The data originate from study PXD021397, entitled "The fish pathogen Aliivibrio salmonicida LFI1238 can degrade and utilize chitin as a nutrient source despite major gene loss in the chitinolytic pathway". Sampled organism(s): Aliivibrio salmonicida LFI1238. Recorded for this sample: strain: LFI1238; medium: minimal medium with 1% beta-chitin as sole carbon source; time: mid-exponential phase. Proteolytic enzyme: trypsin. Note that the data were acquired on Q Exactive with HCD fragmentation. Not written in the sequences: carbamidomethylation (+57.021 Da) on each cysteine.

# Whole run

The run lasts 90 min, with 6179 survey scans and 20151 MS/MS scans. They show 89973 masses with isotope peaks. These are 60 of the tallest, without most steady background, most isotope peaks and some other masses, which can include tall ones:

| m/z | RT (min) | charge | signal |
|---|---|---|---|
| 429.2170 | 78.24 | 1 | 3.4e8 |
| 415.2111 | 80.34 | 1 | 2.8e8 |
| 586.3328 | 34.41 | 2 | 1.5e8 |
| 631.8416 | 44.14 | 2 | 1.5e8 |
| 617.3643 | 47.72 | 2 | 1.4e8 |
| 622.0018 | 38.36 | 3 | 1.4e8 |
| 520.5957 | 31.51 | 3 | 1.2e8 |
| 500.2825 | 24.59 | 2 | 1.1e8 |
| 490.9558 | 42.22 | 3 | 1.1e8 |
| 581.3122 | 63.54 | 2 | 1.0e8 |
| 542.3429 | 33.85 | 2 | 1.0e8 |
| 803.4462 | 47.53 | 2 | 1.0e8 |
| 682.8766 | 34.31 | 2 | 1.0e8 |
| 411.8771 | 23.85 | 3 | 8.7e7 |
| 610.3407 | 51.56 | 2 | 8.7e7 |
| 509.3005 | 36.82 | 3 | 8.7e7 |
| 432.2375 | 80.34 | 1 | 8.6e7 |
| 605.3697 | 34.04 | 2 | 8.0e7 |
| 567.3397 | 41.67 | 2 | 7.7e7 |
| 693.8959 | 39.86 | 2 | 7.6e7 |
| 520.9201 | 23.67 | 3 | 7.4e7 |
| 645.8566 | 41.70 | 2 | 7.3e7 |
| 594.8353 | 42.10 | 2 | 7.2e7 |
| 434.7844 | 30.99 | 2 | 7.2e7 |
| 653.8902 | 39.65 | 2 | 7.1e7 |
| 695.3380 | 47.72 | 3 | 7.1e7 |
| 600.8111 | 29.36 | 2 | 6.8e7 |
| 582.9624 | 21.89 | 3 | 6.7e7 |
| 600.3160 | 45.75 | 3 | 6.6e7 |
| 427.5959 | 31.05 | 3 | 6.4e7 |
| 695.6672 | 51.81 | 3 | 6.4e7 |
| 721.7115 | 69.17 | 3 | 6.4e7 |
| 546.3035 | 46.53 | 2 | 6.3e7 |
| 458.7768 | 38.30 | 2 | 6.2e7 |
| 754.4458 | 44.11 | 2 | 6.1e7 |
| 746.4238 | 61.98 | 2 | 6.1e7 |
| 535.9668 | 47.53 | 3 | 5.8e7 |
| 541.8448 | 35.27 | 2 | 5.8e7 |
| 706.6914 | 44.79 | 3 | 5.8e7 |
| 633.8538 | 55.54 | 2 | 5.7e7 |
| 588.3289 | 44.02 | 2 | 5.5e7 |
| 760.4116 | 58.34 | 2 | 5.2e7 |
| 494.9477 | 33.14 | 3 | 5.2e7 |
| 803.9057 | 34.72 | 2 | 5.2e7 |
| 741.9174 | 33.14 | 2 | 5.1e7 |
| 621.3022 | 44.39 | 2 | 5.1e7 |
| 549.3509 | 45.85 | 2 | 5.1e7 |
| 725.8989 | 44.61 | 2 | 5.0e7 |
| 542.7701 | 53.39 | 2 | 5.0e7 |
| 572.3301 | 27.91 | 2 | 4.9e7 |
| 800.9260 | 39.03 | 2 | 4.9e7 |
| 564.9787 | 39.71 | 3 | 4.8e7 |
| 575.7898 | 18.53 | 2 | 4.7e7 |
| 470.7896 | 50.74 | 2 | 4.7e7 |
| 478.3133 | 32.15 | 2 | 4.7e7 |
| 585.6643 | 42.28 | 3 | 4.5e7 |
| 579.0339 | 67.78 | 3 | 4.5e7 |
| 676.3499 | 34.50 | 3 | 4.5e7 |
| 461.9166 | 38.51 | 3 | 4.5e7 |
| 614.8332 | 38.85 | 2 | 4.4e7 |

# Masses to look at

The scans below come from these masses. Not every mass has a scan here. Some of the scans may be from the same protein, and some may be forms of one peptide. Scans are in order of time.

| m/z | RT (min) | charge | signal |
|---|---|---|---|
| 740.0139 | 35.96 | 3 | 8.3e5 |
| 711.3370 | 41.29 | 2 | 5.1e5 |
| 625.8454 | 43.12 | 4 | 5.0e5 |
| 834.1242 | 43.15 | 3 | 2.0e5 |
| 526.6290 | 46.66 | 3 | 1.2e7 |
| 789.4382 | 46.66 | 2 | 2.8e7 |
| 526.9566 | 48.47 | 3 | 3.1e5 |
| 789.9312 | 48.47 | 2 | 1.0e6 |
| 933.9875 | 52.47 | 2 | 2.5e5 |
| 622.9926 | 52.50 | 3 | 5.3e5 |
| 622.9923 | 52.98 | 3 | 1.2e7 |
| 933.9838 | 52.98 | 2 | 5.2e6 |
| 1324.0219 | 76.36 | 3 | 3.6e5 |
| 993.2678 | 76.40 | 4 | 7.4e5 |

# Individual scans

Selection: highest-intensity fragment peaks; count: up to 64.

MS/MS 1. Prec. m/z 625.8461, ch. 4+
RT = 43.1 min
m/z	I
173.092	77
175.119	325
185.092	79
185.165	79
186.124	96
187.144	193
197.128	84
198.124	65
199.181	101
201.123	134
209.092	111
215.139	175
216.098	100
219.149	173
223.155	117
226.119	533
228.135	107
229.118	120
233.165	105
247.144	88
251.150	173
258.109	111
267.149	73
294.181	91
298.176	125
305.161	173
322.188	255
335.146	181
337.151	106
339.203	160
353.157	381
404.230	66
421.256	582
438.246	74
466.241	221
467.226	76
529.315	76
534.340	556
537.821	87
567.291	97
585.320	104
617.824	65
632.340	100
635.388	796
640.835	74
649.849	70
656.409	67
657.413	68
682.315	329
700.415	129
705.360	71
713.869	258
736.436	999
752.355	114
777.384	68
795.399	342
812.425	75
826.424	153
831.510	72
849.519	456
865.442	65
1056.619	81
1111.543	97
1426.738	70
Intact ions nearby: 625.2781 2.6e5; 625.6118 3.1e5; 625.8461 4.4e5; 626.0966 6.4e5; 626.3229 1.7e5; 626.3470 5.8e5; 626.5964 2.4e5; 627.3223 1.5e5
Candidates:
* SQHLTDIKFVQEPQLTTLVFR, almost certain
Source protein: L-2,4-diaminobutyrate decarboxylase (VSAL_I0134, B6EP92)
Annotation:
175.119 → y1
187.144 → int LT-CO
197.128 → int LT-H2O
198.124 → int PQ-CO
201.123 → int DI-CO
215.139 → int LT
216.098 → b2
219.149 → int FV-CO
223.155 → int HL-CO
226.119 → int PQ
228.135 → int VQ
229.118 → int DI
247.144 → int FV
251.150 → int HL
258.109 → int QE
305.161 → y2-NH3
322.188 → y2
335.146 → b3-H2O
339.203 → int PQL
353.157 → b3
404.230 → y3-NH3
421.256 → y3
438.246 → a4
466.241 → b4
467.226 → int HLTD
534.340 → y4
537.821 → y9 2+
567.291 → b5
585.320 → b10 2+
635.388 → y5
640.835 → b11-NH3 2+
682.315 → b6
705.360 → b12-NH3 2+
713.869 → b12 2+
736.436 → y6
777.384 → b7-H2O
795.399 → b7
826.424 → b14 2+
831.510 → y7-H2O
849.519 → y7
1056.619 → y9-H2O
1426.738 → b12

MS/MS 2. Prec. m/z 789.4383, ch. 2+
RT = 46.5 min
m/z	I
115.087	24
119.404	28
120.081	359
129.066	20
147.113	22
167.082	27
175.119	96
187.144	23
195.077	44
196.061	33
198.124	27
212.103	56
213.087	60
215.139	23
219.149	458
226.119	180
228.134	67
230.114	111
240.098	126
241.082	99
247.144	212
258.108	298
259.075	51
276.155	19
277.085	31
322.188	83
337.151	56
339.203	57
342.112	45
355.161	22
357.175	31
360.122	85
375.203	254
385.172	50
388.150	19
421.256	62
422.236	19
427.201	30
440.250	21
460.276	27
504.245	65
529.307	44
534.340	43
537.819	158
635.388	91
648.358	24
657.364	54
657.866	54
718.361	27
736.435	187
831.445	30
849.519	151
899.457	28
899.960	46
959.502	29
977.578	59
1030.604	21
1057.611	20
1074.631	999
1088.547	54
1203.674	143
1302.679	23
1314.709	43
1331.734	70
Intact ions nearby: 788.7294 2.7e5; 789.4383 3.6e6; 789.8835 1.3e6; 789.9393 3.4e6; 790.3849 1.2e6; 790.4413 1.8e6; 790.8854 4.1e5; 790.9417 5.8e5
Relative to scan 1, this peptide measures about 922.49 Da lighter. Shared peaks include that scan's y1, y2, y3, y4, y5, y6, y7 and y9 2+. Shifted by that mass: that scan's b12 to 504.245 (b4 here).
Candidates:
* FVQEPQLTTLVFR, almost certain
Source protein: L-2,4-diaminobutyrate decarboxylase (VSAL_I0134, B6EP92)
Annotation:
120.081 → immonium F
175.119 → y1
187.144 → int LT-CO
198.124 → int PQ-CO
215.139 → int LT
219.149 → a2
226.119 → int PQ
228.134 → int VQ
230.114 → int QE-CO
240.098 → int QE-H2O
247.144 → b2
258.108 → int QE
322.188 → y2
337.151 → int QEP-H2O
339.203 → int PQL
355.161 → int QEP
357.175 → int VQE
375.203 → b3
421.256 → y3
440.250 → int PQLT
504.245 → b4
529.307 → y9-NH3 2+
534.340 → y4
537.819 → y9 2+
635.388 → y5
657.364 → y11-H2O 2+
657.866 → y11-H2O 2+ isotope
736.435 → y6
849.519 → y7
977.578 → y8
1057.611 → y9-NH3
1074.631 → y9
1203.674 → y10
1314.709 → y11-NH3
1331.734 → y11
Another precursor seems to contribute: EM(+15.99)TLEQLEEALEK (2+, m/z 789.88): y1 147.113, y2 276.155, b2 277.085, y4 460.276, y6 718.361, y7 831.445, y8 959.502, y9 1088.547, y11 1302.679

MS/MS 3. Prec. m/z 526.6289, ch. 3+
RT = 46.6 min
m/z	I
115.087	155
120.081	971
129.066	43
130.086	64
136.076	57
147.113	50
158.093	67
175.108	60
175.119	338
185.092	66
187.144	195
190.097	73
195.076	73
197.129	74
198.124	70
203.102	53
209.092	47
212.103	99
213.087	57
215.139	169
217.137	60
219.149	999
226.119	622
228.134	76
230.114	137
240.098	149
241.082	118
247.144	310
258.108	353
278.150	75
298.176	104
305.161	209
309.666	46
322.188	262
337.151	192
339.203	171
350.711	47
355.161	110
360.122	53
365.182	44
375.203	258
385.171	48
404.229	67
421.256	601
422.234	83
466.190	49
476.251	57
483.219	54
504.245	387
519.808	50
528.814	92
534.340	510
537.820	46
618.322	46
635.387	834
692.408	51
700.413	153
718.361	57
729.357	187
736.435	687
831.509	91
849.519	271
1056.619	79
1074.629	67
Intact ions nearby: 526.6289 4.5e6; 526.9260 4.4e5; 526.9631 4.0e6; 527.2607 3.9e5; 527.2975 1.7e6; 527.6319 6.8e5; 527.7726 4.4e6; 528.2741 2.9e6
Same neutral mass as scan 2, at another charge and at about the same time. Shared peaks include that scan's y2, y3, y4, y5, y6, y7, y9 and y9 2+.
Candidates:
* FVQEPQLTTLVFR, almost certain
Source protein: L-2,4-diaminobutyrate decarboxylase (VSAL_I0134, B6EP92)
Annotation:
120.081 → immonium F
158.093 → y1-NH3
175.108 → int TT-CO
175.119 → y1
185.092 → int TT-H2O
187.144 → int LT-CO
197.129 → int LT-H2O
198.124 → int PQ-CO
203.102 → int TT
215.139 → int LT
219.149 → a2
226.119 → int PQ
228.134 → int VQ
230.114 → int QE-CO
240.098 → int QE-H2O
247.144 → b2
258.108 → int QE
305.161 → y2-NH3
322.188 → y2
337.151 → int QEP-H2O
339.203 → int PQL
355.161 → int QEP
375.203 → b3
404.229 → y3-NH3
421.256 → y3
476.251 → a4
483.219 → int QEPQ
504.245 → b4
528.814 → y9-H2O 2+
534.340 → y4
537.820 → y9 2+
635.387 → y5
729.357 → b6
736.435 → y6
831.509 → y7-H2O
849.519 → y7
1056.619 → y9-H2O
1074.629 → y9

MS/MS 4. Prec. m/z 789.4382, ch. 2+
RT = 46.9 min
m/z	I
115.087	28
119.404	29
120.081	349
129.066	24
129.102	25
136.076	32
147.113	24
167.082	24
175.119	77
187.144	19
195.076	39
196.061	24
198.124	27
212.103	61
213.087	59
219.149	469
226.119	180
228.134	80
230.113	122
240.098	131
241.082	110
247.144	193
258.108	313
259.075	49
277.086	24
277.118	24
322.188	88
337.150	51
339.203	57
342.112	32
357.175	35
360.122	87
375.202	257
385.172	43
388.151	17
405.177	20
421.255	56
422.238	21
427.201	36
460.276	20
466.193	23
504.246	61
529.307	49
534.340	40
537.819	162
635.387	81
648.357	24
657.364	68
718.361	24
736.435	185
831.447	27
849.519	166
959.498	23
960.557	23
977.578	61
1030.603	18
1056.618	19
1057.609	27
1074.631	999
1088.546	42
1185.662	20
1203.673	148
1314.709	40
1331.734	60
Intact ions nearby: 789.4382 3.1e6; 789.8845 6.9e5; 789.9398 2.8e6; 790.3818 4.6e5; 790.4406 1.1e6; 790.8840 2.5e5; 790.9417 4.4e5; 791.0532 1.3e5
The same precursor as scan 2 and at about the same time. Recurring here: that scan's y5, y6, y7, y8, y9, y9 2+, y10 and y11.
Candidates:
* FVQEPQLTTLVFR, almost certain
Source protein: L-2,4-diaminobutyrate decarboxylase (VSAL_I0134, B6EP92)
Annotation:
120.081 → immonium F
175.119 → y1
198.124 → int PQ-CO
219.149 → a2
226.119 → int PQ
228.134 → int VQ
230.113 → int QE-CO
240.098 → int QE-H2O
247.144 → b2
258.108 → int QE
322.188 → y2
339.203 → int PQL
357.175 → int VQE
375.202 → b3
421.255 → y3
504.246 → b4
529.307 → y9-NH3 2+
534.340 → y4
537.819 → y9 2+
635.387 → y5
657.364 → y11-H2O 2+
736.435 → y6
849.519 → y7
960.557 → y8-NH3
977.578 → y8
1056.618 → y9-H2O
1057.609 → y9-NH3
1074.631 → y9
1185.662 → y10-H2O
1203.673 → y10
1314.709 → y11-NH3
1331.734 → y11
Another precursor seems to contribute: EM(+15.99)TLEQLEEALEK (2+, m/z 789.88): y1 147.113, b2 277.086, y4 460.276, y6 718.361, y7 831.447, y8 959.498, y9 1088.546

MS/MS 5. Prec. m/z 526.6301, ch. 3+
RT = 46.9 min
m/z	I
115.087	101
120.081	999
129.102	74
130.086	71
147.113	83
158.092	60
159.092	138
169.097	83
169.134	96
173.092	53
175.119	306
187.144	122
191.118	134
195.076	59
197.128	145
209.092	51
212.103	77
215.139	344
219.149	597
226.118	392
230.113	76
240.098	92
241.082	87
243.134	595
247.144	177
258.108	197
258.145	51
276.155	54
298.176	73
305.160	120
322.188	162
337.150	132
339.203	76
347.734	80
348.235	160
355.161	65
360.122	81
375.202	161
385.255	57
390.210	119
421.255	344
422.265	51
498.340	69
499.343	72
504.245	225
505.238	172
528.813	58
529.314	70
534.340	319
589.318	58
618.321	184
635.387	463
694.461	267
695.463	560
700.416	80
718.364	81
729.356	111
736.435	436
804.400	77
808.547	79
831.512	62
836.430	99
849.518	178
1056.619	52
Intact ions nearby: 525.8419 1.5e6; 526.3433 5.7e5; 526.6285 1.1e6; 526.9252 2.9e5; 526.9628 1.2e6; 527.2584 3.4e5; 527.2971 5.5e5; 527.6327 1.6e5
Same precursor as scan 3 and at about the same time. Shared peaks include that scan's b6, y1, y2, y3, y4, y5, y6 and y7.
Candidates:
* FVQEPQLTTLVFR, almost certain
Source protein: L-2,4-diaminobutyrate decarboxylase (VSAL_I0134, B6EP92)
Annotation:
120.081 → immonium F
158.092 → y1-NH3
175.119 → y1
187.144 → int LT-CO
197.128 → int LT-H2O
215.139 → int LT
219.149 → a2
226.118 → int PQ
230.113 → int QE-CO
240.098 → int QE-H2O
247.144 → b2
258.108 → int QE
305.160 → y2-NH3
322.188 → y2
337.150 → int QEP-H2O
339.203 → int PQL
355.161 → int QEP
375.202 → b3
421.255 → y3
504.245 → b4
528.813 → y9-H2O 2+
529.314 → y9-H2O 2+ isotope
534.340 → y4
635.387 → y5
729.356 → b6
736.435 → y6
831.512 → y7-H2O
849.518 → y7
1056.619 → y9-H2O

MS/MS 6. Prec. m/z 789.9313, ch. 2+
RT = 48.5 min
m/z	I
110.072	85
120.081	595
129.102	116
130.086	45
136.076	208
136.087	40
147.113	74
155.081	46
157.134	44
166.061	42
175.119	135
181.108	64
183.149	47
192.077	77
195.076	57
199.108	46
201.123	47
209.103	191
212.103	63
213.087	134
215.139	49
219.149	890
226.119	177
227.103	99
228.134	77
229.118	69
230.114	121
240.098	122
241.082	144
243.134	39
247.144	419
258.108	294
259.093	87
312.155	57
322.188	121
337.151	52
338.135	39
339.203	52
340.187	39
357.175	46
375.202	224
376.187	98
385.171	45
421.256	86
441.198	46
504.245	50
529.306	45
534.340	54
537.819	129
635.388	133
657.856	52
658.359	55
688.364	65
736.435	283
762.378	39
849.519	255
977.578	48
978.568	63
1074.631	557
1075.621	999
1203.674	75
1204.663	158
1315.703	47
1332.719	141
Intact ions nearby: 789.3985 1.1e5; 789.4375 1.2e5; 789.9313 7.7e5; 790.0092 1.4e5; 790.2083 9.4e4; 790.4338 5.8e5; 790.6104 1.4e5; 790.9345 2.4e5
Relative to scan 5, this peptide measures about 0.98 Da heavier. Shared peaks include that scan's b2, y1, y2, y3, y4, y5, y6 and y7. Shifted by that mass: scan 5's b3 to 376.187.
Candidates:
* FVQ(+0.98)EPQLTTLVFR, about even
* FVQEPQ(+0.98)LTTLVFR, less likely
Source protein: L-2,4-diaminobutyrate decarboxylase (VSAL_I0134, B6EP92)
Annotation (best match):
120.081 → immonium F
175.119 → y1
199.108 → int EP-CO
201.123 → int VQ(+0.98)-CO
215.139 → int LT
219.149 → a2
226.119 → int PQ
227.103 → int EP
229.118 → int VQ(+0.98)
241.082 → int Q(+0.98)E-H2O
247.144 → b2
259.093 → int Q(+0.98)E
322.188 → y2
339.203 → int PQL
376.187 → b3
421.256 → y3
529.306 → y9-NH3 2+
534.340 → y4
537.819 → y9 2+
635.388 → y5
657.856 → y11-H2O 2+
658.359 → y11-H2O 2+ isotope
736.435 → y6
849.519 → y7
977.578 → y8
1074.631 → y9
1203.674 → y10
1332.719 → y11

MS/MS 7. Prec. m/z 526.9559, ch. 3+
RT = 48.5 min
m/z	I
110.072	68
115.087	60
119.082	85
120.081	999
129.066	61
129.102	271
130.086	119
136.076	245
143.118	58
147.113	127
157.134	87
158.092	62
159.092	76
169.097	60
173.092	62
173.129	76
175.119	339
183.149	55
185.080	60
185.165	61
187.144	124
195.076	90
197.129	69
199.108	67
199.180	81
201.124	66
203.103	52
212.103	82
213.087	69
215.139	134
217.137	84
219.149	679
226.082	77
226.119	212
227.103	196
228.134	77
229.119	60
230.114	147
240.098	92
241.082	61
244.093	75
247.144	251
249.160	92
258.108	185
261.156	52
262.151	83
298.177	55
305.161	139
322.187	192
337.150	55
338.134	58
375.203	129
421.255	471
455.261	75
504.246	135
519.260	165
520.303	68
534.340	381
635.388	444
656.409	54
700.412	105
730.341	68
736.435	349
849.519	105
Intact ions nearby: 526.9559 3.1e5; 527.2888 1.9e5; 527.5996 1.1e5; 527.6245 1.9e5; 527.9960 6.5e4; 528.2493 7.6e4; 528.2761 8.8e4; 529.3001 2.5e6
Relative to scan 5, this peptide measures about 0.98 Da heavier. The peaks in common include scan 5's b4, y1, y2, y3, y4, y5, y6 and y7. Shifted by that mass: scan 5's b6 to 730.341.
Candidates:
* FVQEPQ(+0.98)LTTLVFR, highly likely
Source protein: L-2,4-diaminobutyrate decarboxylase (VSAL_I0134, B6EP92)
Annotation:
120.081 → immonium F
158.092 → y1-NH3
175.119 → y1
187.144 → int LT-CO
197.129 → int LT-H2O
199.108 → int EP-CO
203.103 → int TT
215.139 → int LT
219.149 → a2
227.103 → int EP
228.134 → int VQ
230.114 → int QE-CO
240.098 → int QE-H2O
247.144 → b2
258.108 → int QE
305.161 → y2-NH3
322.187 → y2
375.203 → b3
421.255 → y3
504.246 → b4
534.340 → y4
635.388 → y5
730.341 → b6
736.435 → y6
849.519 → y7

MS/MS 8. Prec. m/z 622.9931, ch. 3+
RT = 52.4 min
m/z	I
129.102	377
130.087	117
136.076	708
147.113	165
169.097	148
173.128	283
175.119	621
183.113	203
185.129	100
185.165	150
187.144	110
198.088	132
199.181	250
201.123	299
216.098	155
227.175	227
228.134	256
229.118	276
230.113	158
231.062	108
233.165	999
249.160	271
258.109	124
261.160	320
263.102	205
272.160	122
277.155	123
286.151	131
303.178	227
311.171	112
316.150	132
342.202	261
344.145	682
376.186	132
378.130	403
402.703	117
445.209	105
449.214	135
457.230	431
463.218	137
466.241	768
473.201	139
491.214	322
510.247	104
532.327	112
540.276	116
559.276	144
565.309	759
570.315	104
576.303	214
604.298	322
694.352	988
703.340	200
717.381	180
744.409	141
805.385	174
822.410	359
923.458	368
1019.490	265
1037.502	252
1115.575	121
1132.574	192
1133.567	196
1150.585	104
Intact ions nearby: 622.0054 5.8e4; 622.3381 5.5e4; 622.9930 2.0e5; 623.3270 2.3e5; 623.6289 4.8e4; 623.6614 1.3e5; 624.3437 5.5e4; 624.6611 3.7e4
Candidates:
* LFDDLILNTQEVYQR, almost certain
Source protein: L-2,4-diaminobutyrate decarboxylase (VSAL_I0134, B6EP92)
Annotation:
136.076 → immonium Y
175.119 → y1
198.088 → int NT-H2O
199.181 → int LI-CO
201.123 → int DL-CO
216.098 → int NT
227.175 → int LI
228.134 → int LN
229.118 → int DL
230.113 → int TQ
231.062 → int DD
233.165 → a2
258.109 → int QE
261.160 → b2
263.102 → int FD
286.151 → y2-NH3
303.178 → y2
342.202 → int DLI
344.145 → int DDL
376.186 → b3
378.130 → int FDD
402.703 → y6-H2O 2+
449.214 → y3-NH3
457.230 → int DDLI
463.218 → a4
466.241 → y3
473.201 → b4-H2O
491.214 → b4
510.247 → y8-H2O 2+
565.309 → y4
576.303 → a5
604.298 → b5
694.352 → y5
717.381 → b6
805.385 → y6-NH3
822.410 → y6
923.458 → y7
1019.490 → y8-H2O
1037.502 → y8
1132.574 → y9-H2O
1133.567 → y9-NH3
1150.585 → y9

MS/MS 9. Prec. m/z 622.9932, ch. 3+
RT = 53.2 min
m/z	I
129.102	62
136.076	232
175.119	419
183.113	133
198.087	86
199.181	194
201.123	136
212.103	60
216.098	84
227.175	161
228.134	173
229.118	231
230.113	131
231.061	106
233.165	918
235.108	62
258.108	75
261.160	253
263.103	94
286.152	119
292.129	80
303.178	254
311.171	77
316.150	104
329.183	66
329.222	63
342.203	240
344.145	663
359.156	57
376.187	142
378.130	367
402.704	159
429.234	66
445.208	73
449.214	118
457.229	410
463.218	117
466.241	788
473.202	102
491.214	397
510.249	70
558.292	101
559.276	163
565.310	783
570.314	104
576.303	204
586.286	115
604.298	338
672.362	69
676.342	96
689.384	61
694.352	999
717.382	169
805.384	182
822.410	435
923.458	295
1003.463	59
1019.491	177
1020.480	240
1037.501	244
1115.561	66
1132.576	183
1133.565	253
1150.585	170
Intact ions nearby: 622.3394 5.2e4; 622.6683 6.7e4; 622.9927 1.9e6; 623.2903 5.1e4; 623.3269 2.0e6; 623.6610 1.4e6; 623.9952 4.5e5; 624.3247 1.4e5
Same precursor as scan 8. Recurring here: scan 8's y2, y3, y4, y5, y6, y7, y8 and y9.
Candidates:
* LFDDLILNTQEVYQR, almost certain
Source protein: L-2,4-diaminobutyrate decarboxylase (VSAL_I0134, B6EP92)
Annotation:
136.076 → immonium Y
175.119 → y1
198.087 → int NT-H2O
199.181 → int LI-CO
201.123 → int DL-CO
212.103 → int TQ-H2O
216.098 → int NT
227.175 → int LI
228.134 → int LN
229.118 → int DL
230.113 → int TQ
231.061 → int DD
233.165 → a2
235.108 → int FD-CO
258.108 → int QE
261.160 → b2
263.103 → int FD
286.152 → y2-NH3
292.129 → int YQ
303.178 → y2
311.171 → int LNT-H2O
329.183 → int LNT
342.203 → int DLI
344.145 → int DDL
359.156 → int TQE
376.187 → b3
378.130 → int FDD
402.704 → y6-H2O 2+
449.214 → y3-NH3
457.229 → int DDLI
463.218 → a4
466.241 → y3
473.202 → b4-H2O
491.214 → b4
510.249 → y8-H2O 2+
565.310 → y4
576.303 → a5
586.286 → b5-H2O
604.298 → b5
676.342 → y5-H2O
689.384 → a6
694.352 → y5
717.382 → b6
805.384 → y6-NH3
822.410 → y6
923.458 → y7
1019.491 → y8-H2O
1020.480 → y8-NH3
1037.501 → y8
1132.576 → y9-H2O
1133.565 → y9-NH3
1150.585 → y9

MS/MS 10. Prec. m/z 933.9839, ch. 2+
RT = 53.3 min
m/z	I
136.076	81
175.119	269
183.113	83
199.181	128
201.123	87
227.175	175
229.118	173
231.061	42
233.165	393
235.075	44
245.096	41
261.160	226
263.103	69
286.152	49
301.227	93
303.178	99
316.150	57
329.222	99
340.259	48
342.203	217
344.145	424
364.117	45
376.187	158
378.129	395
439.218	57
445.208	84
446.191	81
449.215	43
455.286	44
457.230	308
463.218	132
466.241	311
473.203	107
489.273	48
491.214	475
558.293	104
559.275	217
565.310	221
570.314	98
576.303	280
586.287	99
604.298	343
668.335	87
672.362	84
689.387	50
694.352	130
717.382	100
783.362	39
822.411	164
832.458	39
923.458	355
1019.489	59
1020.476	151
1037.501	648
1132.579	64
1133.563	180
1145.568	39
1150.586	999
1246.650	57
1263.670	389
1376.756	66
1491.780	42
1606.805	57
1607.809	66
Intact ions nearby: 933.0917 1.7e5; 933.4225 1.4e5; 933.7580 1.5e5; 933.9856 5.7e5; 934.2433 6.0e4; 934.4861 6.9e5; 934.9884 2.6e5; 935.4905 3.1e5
Same neutral mass as scan 8, at another charge. The peaks in common include that scan's y2, y3, y4, y5, y6, y7, y8 and y9.
Candidates:
* LFDDLILNTQEVYQR, almost certain
Source protein: L-2,4-diaminobutyrate decarboxylase (VSAL_I0134, B6EP92)
Annotation:
136.076 → immonium Y
175.119 → y1
199.181 → int LI-CO
201.123 → int DL-CO
227.175 → int LI
229.118 → int DL
231.061 → int DD
233.165 → a2
261.160 → b2
263.103 → int FD
286.152 → y2-NH3
303.178 → y2
340.259 → int LIL
342.203 → int DLI
344.145 → int DDL
376.187 → b3
378.129 → int FDD
449.215 → y3-NH3
455.286 → int DLIL
457.230 → int DDLI
463.218 → a4
466.241 → y3
473.203 → b4-H2O
491.214 → b4
565.310 → y4
576.303 → a5
586.287 → b5-H2O
604.298 → b5
689.387 → a6
694.352 → y5
717.382 → b6
822.411 → y6
923.458 → y7
1019.489 → y8-H2O
1020.476 → y8-NH3
1037.501 → y8
1132.579 → y9-H2O
1133.563 → y9-NH3
1150.586 → y9
1246.650 → y10-NH3
1263.670 → y10
1376.756 → y11
1491.780 → y12
1606.805 → y13
1607.809 → y13 isotope

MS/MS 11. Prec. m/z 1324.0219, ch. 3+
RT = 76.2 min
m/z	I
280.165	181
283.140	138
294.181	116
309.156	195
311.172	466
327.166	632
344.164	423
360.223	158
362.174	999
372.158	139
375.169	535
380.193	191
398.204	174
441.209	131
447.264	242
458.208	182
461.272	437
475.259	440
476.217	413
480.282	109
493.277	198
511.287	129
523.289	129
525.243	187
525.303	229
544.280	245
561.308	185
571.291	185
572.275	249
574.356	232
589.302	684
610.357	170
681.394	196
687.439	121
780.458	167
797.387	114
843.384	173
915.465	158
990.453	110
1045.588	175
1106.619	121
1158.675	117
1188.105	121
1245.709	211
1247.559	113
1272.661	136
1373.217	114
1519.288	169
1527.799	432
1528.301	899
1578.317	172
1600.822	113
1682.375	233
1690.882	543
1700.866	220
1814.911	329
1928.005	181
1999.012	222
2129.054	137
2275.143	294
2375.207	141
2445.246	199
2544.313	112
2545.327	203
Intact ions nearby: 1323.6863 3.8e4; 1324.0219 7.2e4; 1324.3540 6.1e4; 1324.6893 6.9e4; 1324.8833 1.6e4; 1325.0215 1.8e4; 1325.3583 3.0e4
Candidates:
* ITM(+15.99)LNPQTPVNSIVAVFEAINTCGHSITEQLLTNVK selected as M+1, almost certain
Source protein: L-2,4-diaminobutyrate decarboxylase (VSAL_I0134, B6EP92)
Annotation:
309.156 → int PQT-H2O
311.172 → int PVN
327.166 → int PQT
344.164 → b3-H2O
360.223 → y3
362.174 → b3
375.169 → int M(+15.99)LN
398.204 → int PVNS
441.209 → int NPQT
447.264 → a4
461.272 → y4
475.259 → b4
476.217 → int TM(+15.99)LN
511.287 → int PVNSI
523.289 → int PQTPV
525.303 → b5-CH4SO
561.308 → a5
571.291 → b5-H2O
572.275 → b5-NH3
574.356 → y5
589.302 → b5
610.357 → int PVNSIV
687.439 → y6
797.387 → b7-NH3
915.465 → b8
1045.588 → y9
1158.675 → y10
1245.709 → y11
1272.661 → y23 2+
1519.288 → y28-NH3 2+
1527.799 → y28 2+
1528.301 → y28 2+ isotope
1578.317 → y29 2+
1682.375 → y31-NH3 2+
1690.882 → y31 2+
1700.866 → y15
1814.911 → y16
1928.005 → y17
1999.012 → y18
2275.143 → y20
2445.246 → y22
2544.313 → y23
2545.327 → y23 isotope

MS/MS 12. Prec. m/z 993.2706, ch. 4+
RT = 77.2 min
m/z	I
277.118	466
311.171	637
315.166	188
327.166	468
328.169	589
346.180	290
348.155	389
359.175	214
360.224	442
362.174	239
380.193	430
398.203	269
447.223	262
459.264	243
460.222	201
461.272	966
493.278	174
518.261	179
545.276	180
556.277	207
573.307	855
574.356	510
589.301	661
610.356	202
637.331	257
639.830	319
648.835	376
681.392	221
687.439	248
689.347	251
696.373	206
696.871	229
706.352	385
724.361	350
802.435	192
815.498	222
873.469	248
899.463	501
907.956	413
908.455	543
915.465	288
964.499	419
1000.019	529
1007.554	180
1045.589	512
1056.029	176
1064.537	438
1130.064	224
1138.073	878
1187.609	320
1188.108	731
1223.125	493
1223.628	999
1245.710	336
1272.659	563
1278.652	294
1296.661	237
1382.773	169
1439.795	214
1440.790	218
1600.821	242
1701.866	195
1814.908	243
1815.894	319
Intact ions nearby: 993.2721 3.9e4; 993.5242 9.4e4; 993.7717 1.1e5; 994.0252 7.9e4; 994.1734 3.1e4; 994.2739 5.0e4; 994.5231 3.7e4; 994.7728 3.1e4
Candidates:
* ITMLNPQTP(+15.99)VNSIVAVFEAINTCGHSITEQLLTNVK selected as M+1, about even
* ITMLNP(+15.99)QTPVNSIVAVFEAINTCGHSITEQLLTNVK selected as M+1, less likely
* ITM(+15.99)LNPQTPVNSIVAVFEAINTCGHSITEQLLTNVK selected as M+1, less likely
Source protein: L-2,4-diaminobutyrate decarboxylase (VSAL_I0134, B6EP92)
Annotation (best match):
277.118 → int FE
315.166 → int NSI
327.166 → int PQT
328.169 → b3-H2O
346.180 → b3
348.155 → int FEA
359.175 → int MLN
360.224 → y3
447.223 → int AVFE
459.264 → b4
460.222 → int TMLN
461.272 → y4
556.277 → b5-NH3
573.307 → b5
574.356 → y5
687.439 → y6
815.498 → y7
899.463 → b8
907.956 → y16 2+
908.455 → y16 2+ isotope
964.499 → y17 2+
1000.019 → y18 2+
1045.589 → y9
1056.029 → y19-NH3 2+
1064.537 → y19 2+
1138.073 → y20 2+
1187.609 → y21 2+
1188.108 → y21 2+ isotope
1223.125 → y22 2+
1223.628 → y22 2+ isotope
1245.710 → y11
1272.659 → y23 2+
1382.773 → y12
1439.795 → y13
1440.790 → y13 isotope
1814.908 → y16

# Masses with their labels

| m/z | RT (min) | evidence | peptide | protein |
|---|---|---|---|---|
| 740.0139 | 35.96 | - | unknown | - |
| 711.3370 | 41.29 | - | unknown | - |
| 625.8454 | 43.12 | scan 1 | SQHLTDIKFVQEPQLTTLVFR | L-2,4-diaminobutyrate decarboxylase (B6EP92) |
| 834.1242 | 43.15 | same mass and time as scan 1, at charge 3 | SQHLTDIKFVQEPQLTTLVFR | L-2,4-diaminobutyrate decarboxylase (B6EP92) |
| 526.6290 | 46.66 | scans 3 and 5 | FVQEPQLTTLVFR | L-2,4-diaminobutyrate decarboxylase (B6EP92) |
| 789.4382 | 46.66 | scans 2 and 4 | FVQEPQLTTLVFR | L-2,4-diaminobutyrate decarboxylase (B6EP92) |
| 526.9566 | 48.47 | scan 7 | FVQEPQ(+0.98)LTTLVFR | L-2,4-diaminobutyrate decarboxylase (B6EP92) |
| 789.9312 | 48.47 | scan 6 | FVQ(+0.98)EPQLTTLVFR (site uncertain) | L-2,4-diaminobutyrate decarboxylase (B6EP92) |
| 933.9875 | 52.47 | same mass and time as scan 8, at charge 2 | LFDDLILNTQEVYQR | L-2,4-diaminobutyrate decarboxylase (B6EP92) |
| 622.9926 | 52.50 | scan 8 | LFDDLILNTQEVYQR | L-2,4-diaminobutyrate decarboxylase (B6EP92) |
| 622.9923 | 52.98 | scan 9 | LFDDLILNTQEVYQR | L-2,4-diaminobutyrate decarboxylase (B6EP92) |
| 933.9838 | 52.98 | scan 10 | LFDDLILNTQEVYQR | L-2,4-diaminobutyrate decarboxylase (B6EP92) |
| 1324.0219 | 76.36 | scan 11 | ITM(+15.99)LNPQTPVNSIVAVFEAINTCGHSITEQLLTNVK selected as M+1 | L-2,4-diaminobutyrate decarboxylase (B6EP92) |
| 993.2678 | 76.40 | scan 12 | ITMLNPQTP(+15.99)VNSIVAVFEAINTCGHSITEQLLTNVK selected as M+1 (site uncertain) | L-2,4-diaminobutyrate decarboxylase (B6EP92) |

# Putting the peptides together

- Scans 1, 2, 3, 4, 5, 6, 7, 8, 9, 10, 11 and 12: 4 peptides of L-2,4-diaminobutyrate decarboxylase (VSAL_I0134, B6EP92). These scans cover residues 399-434 and 477-512 of its 515 residues.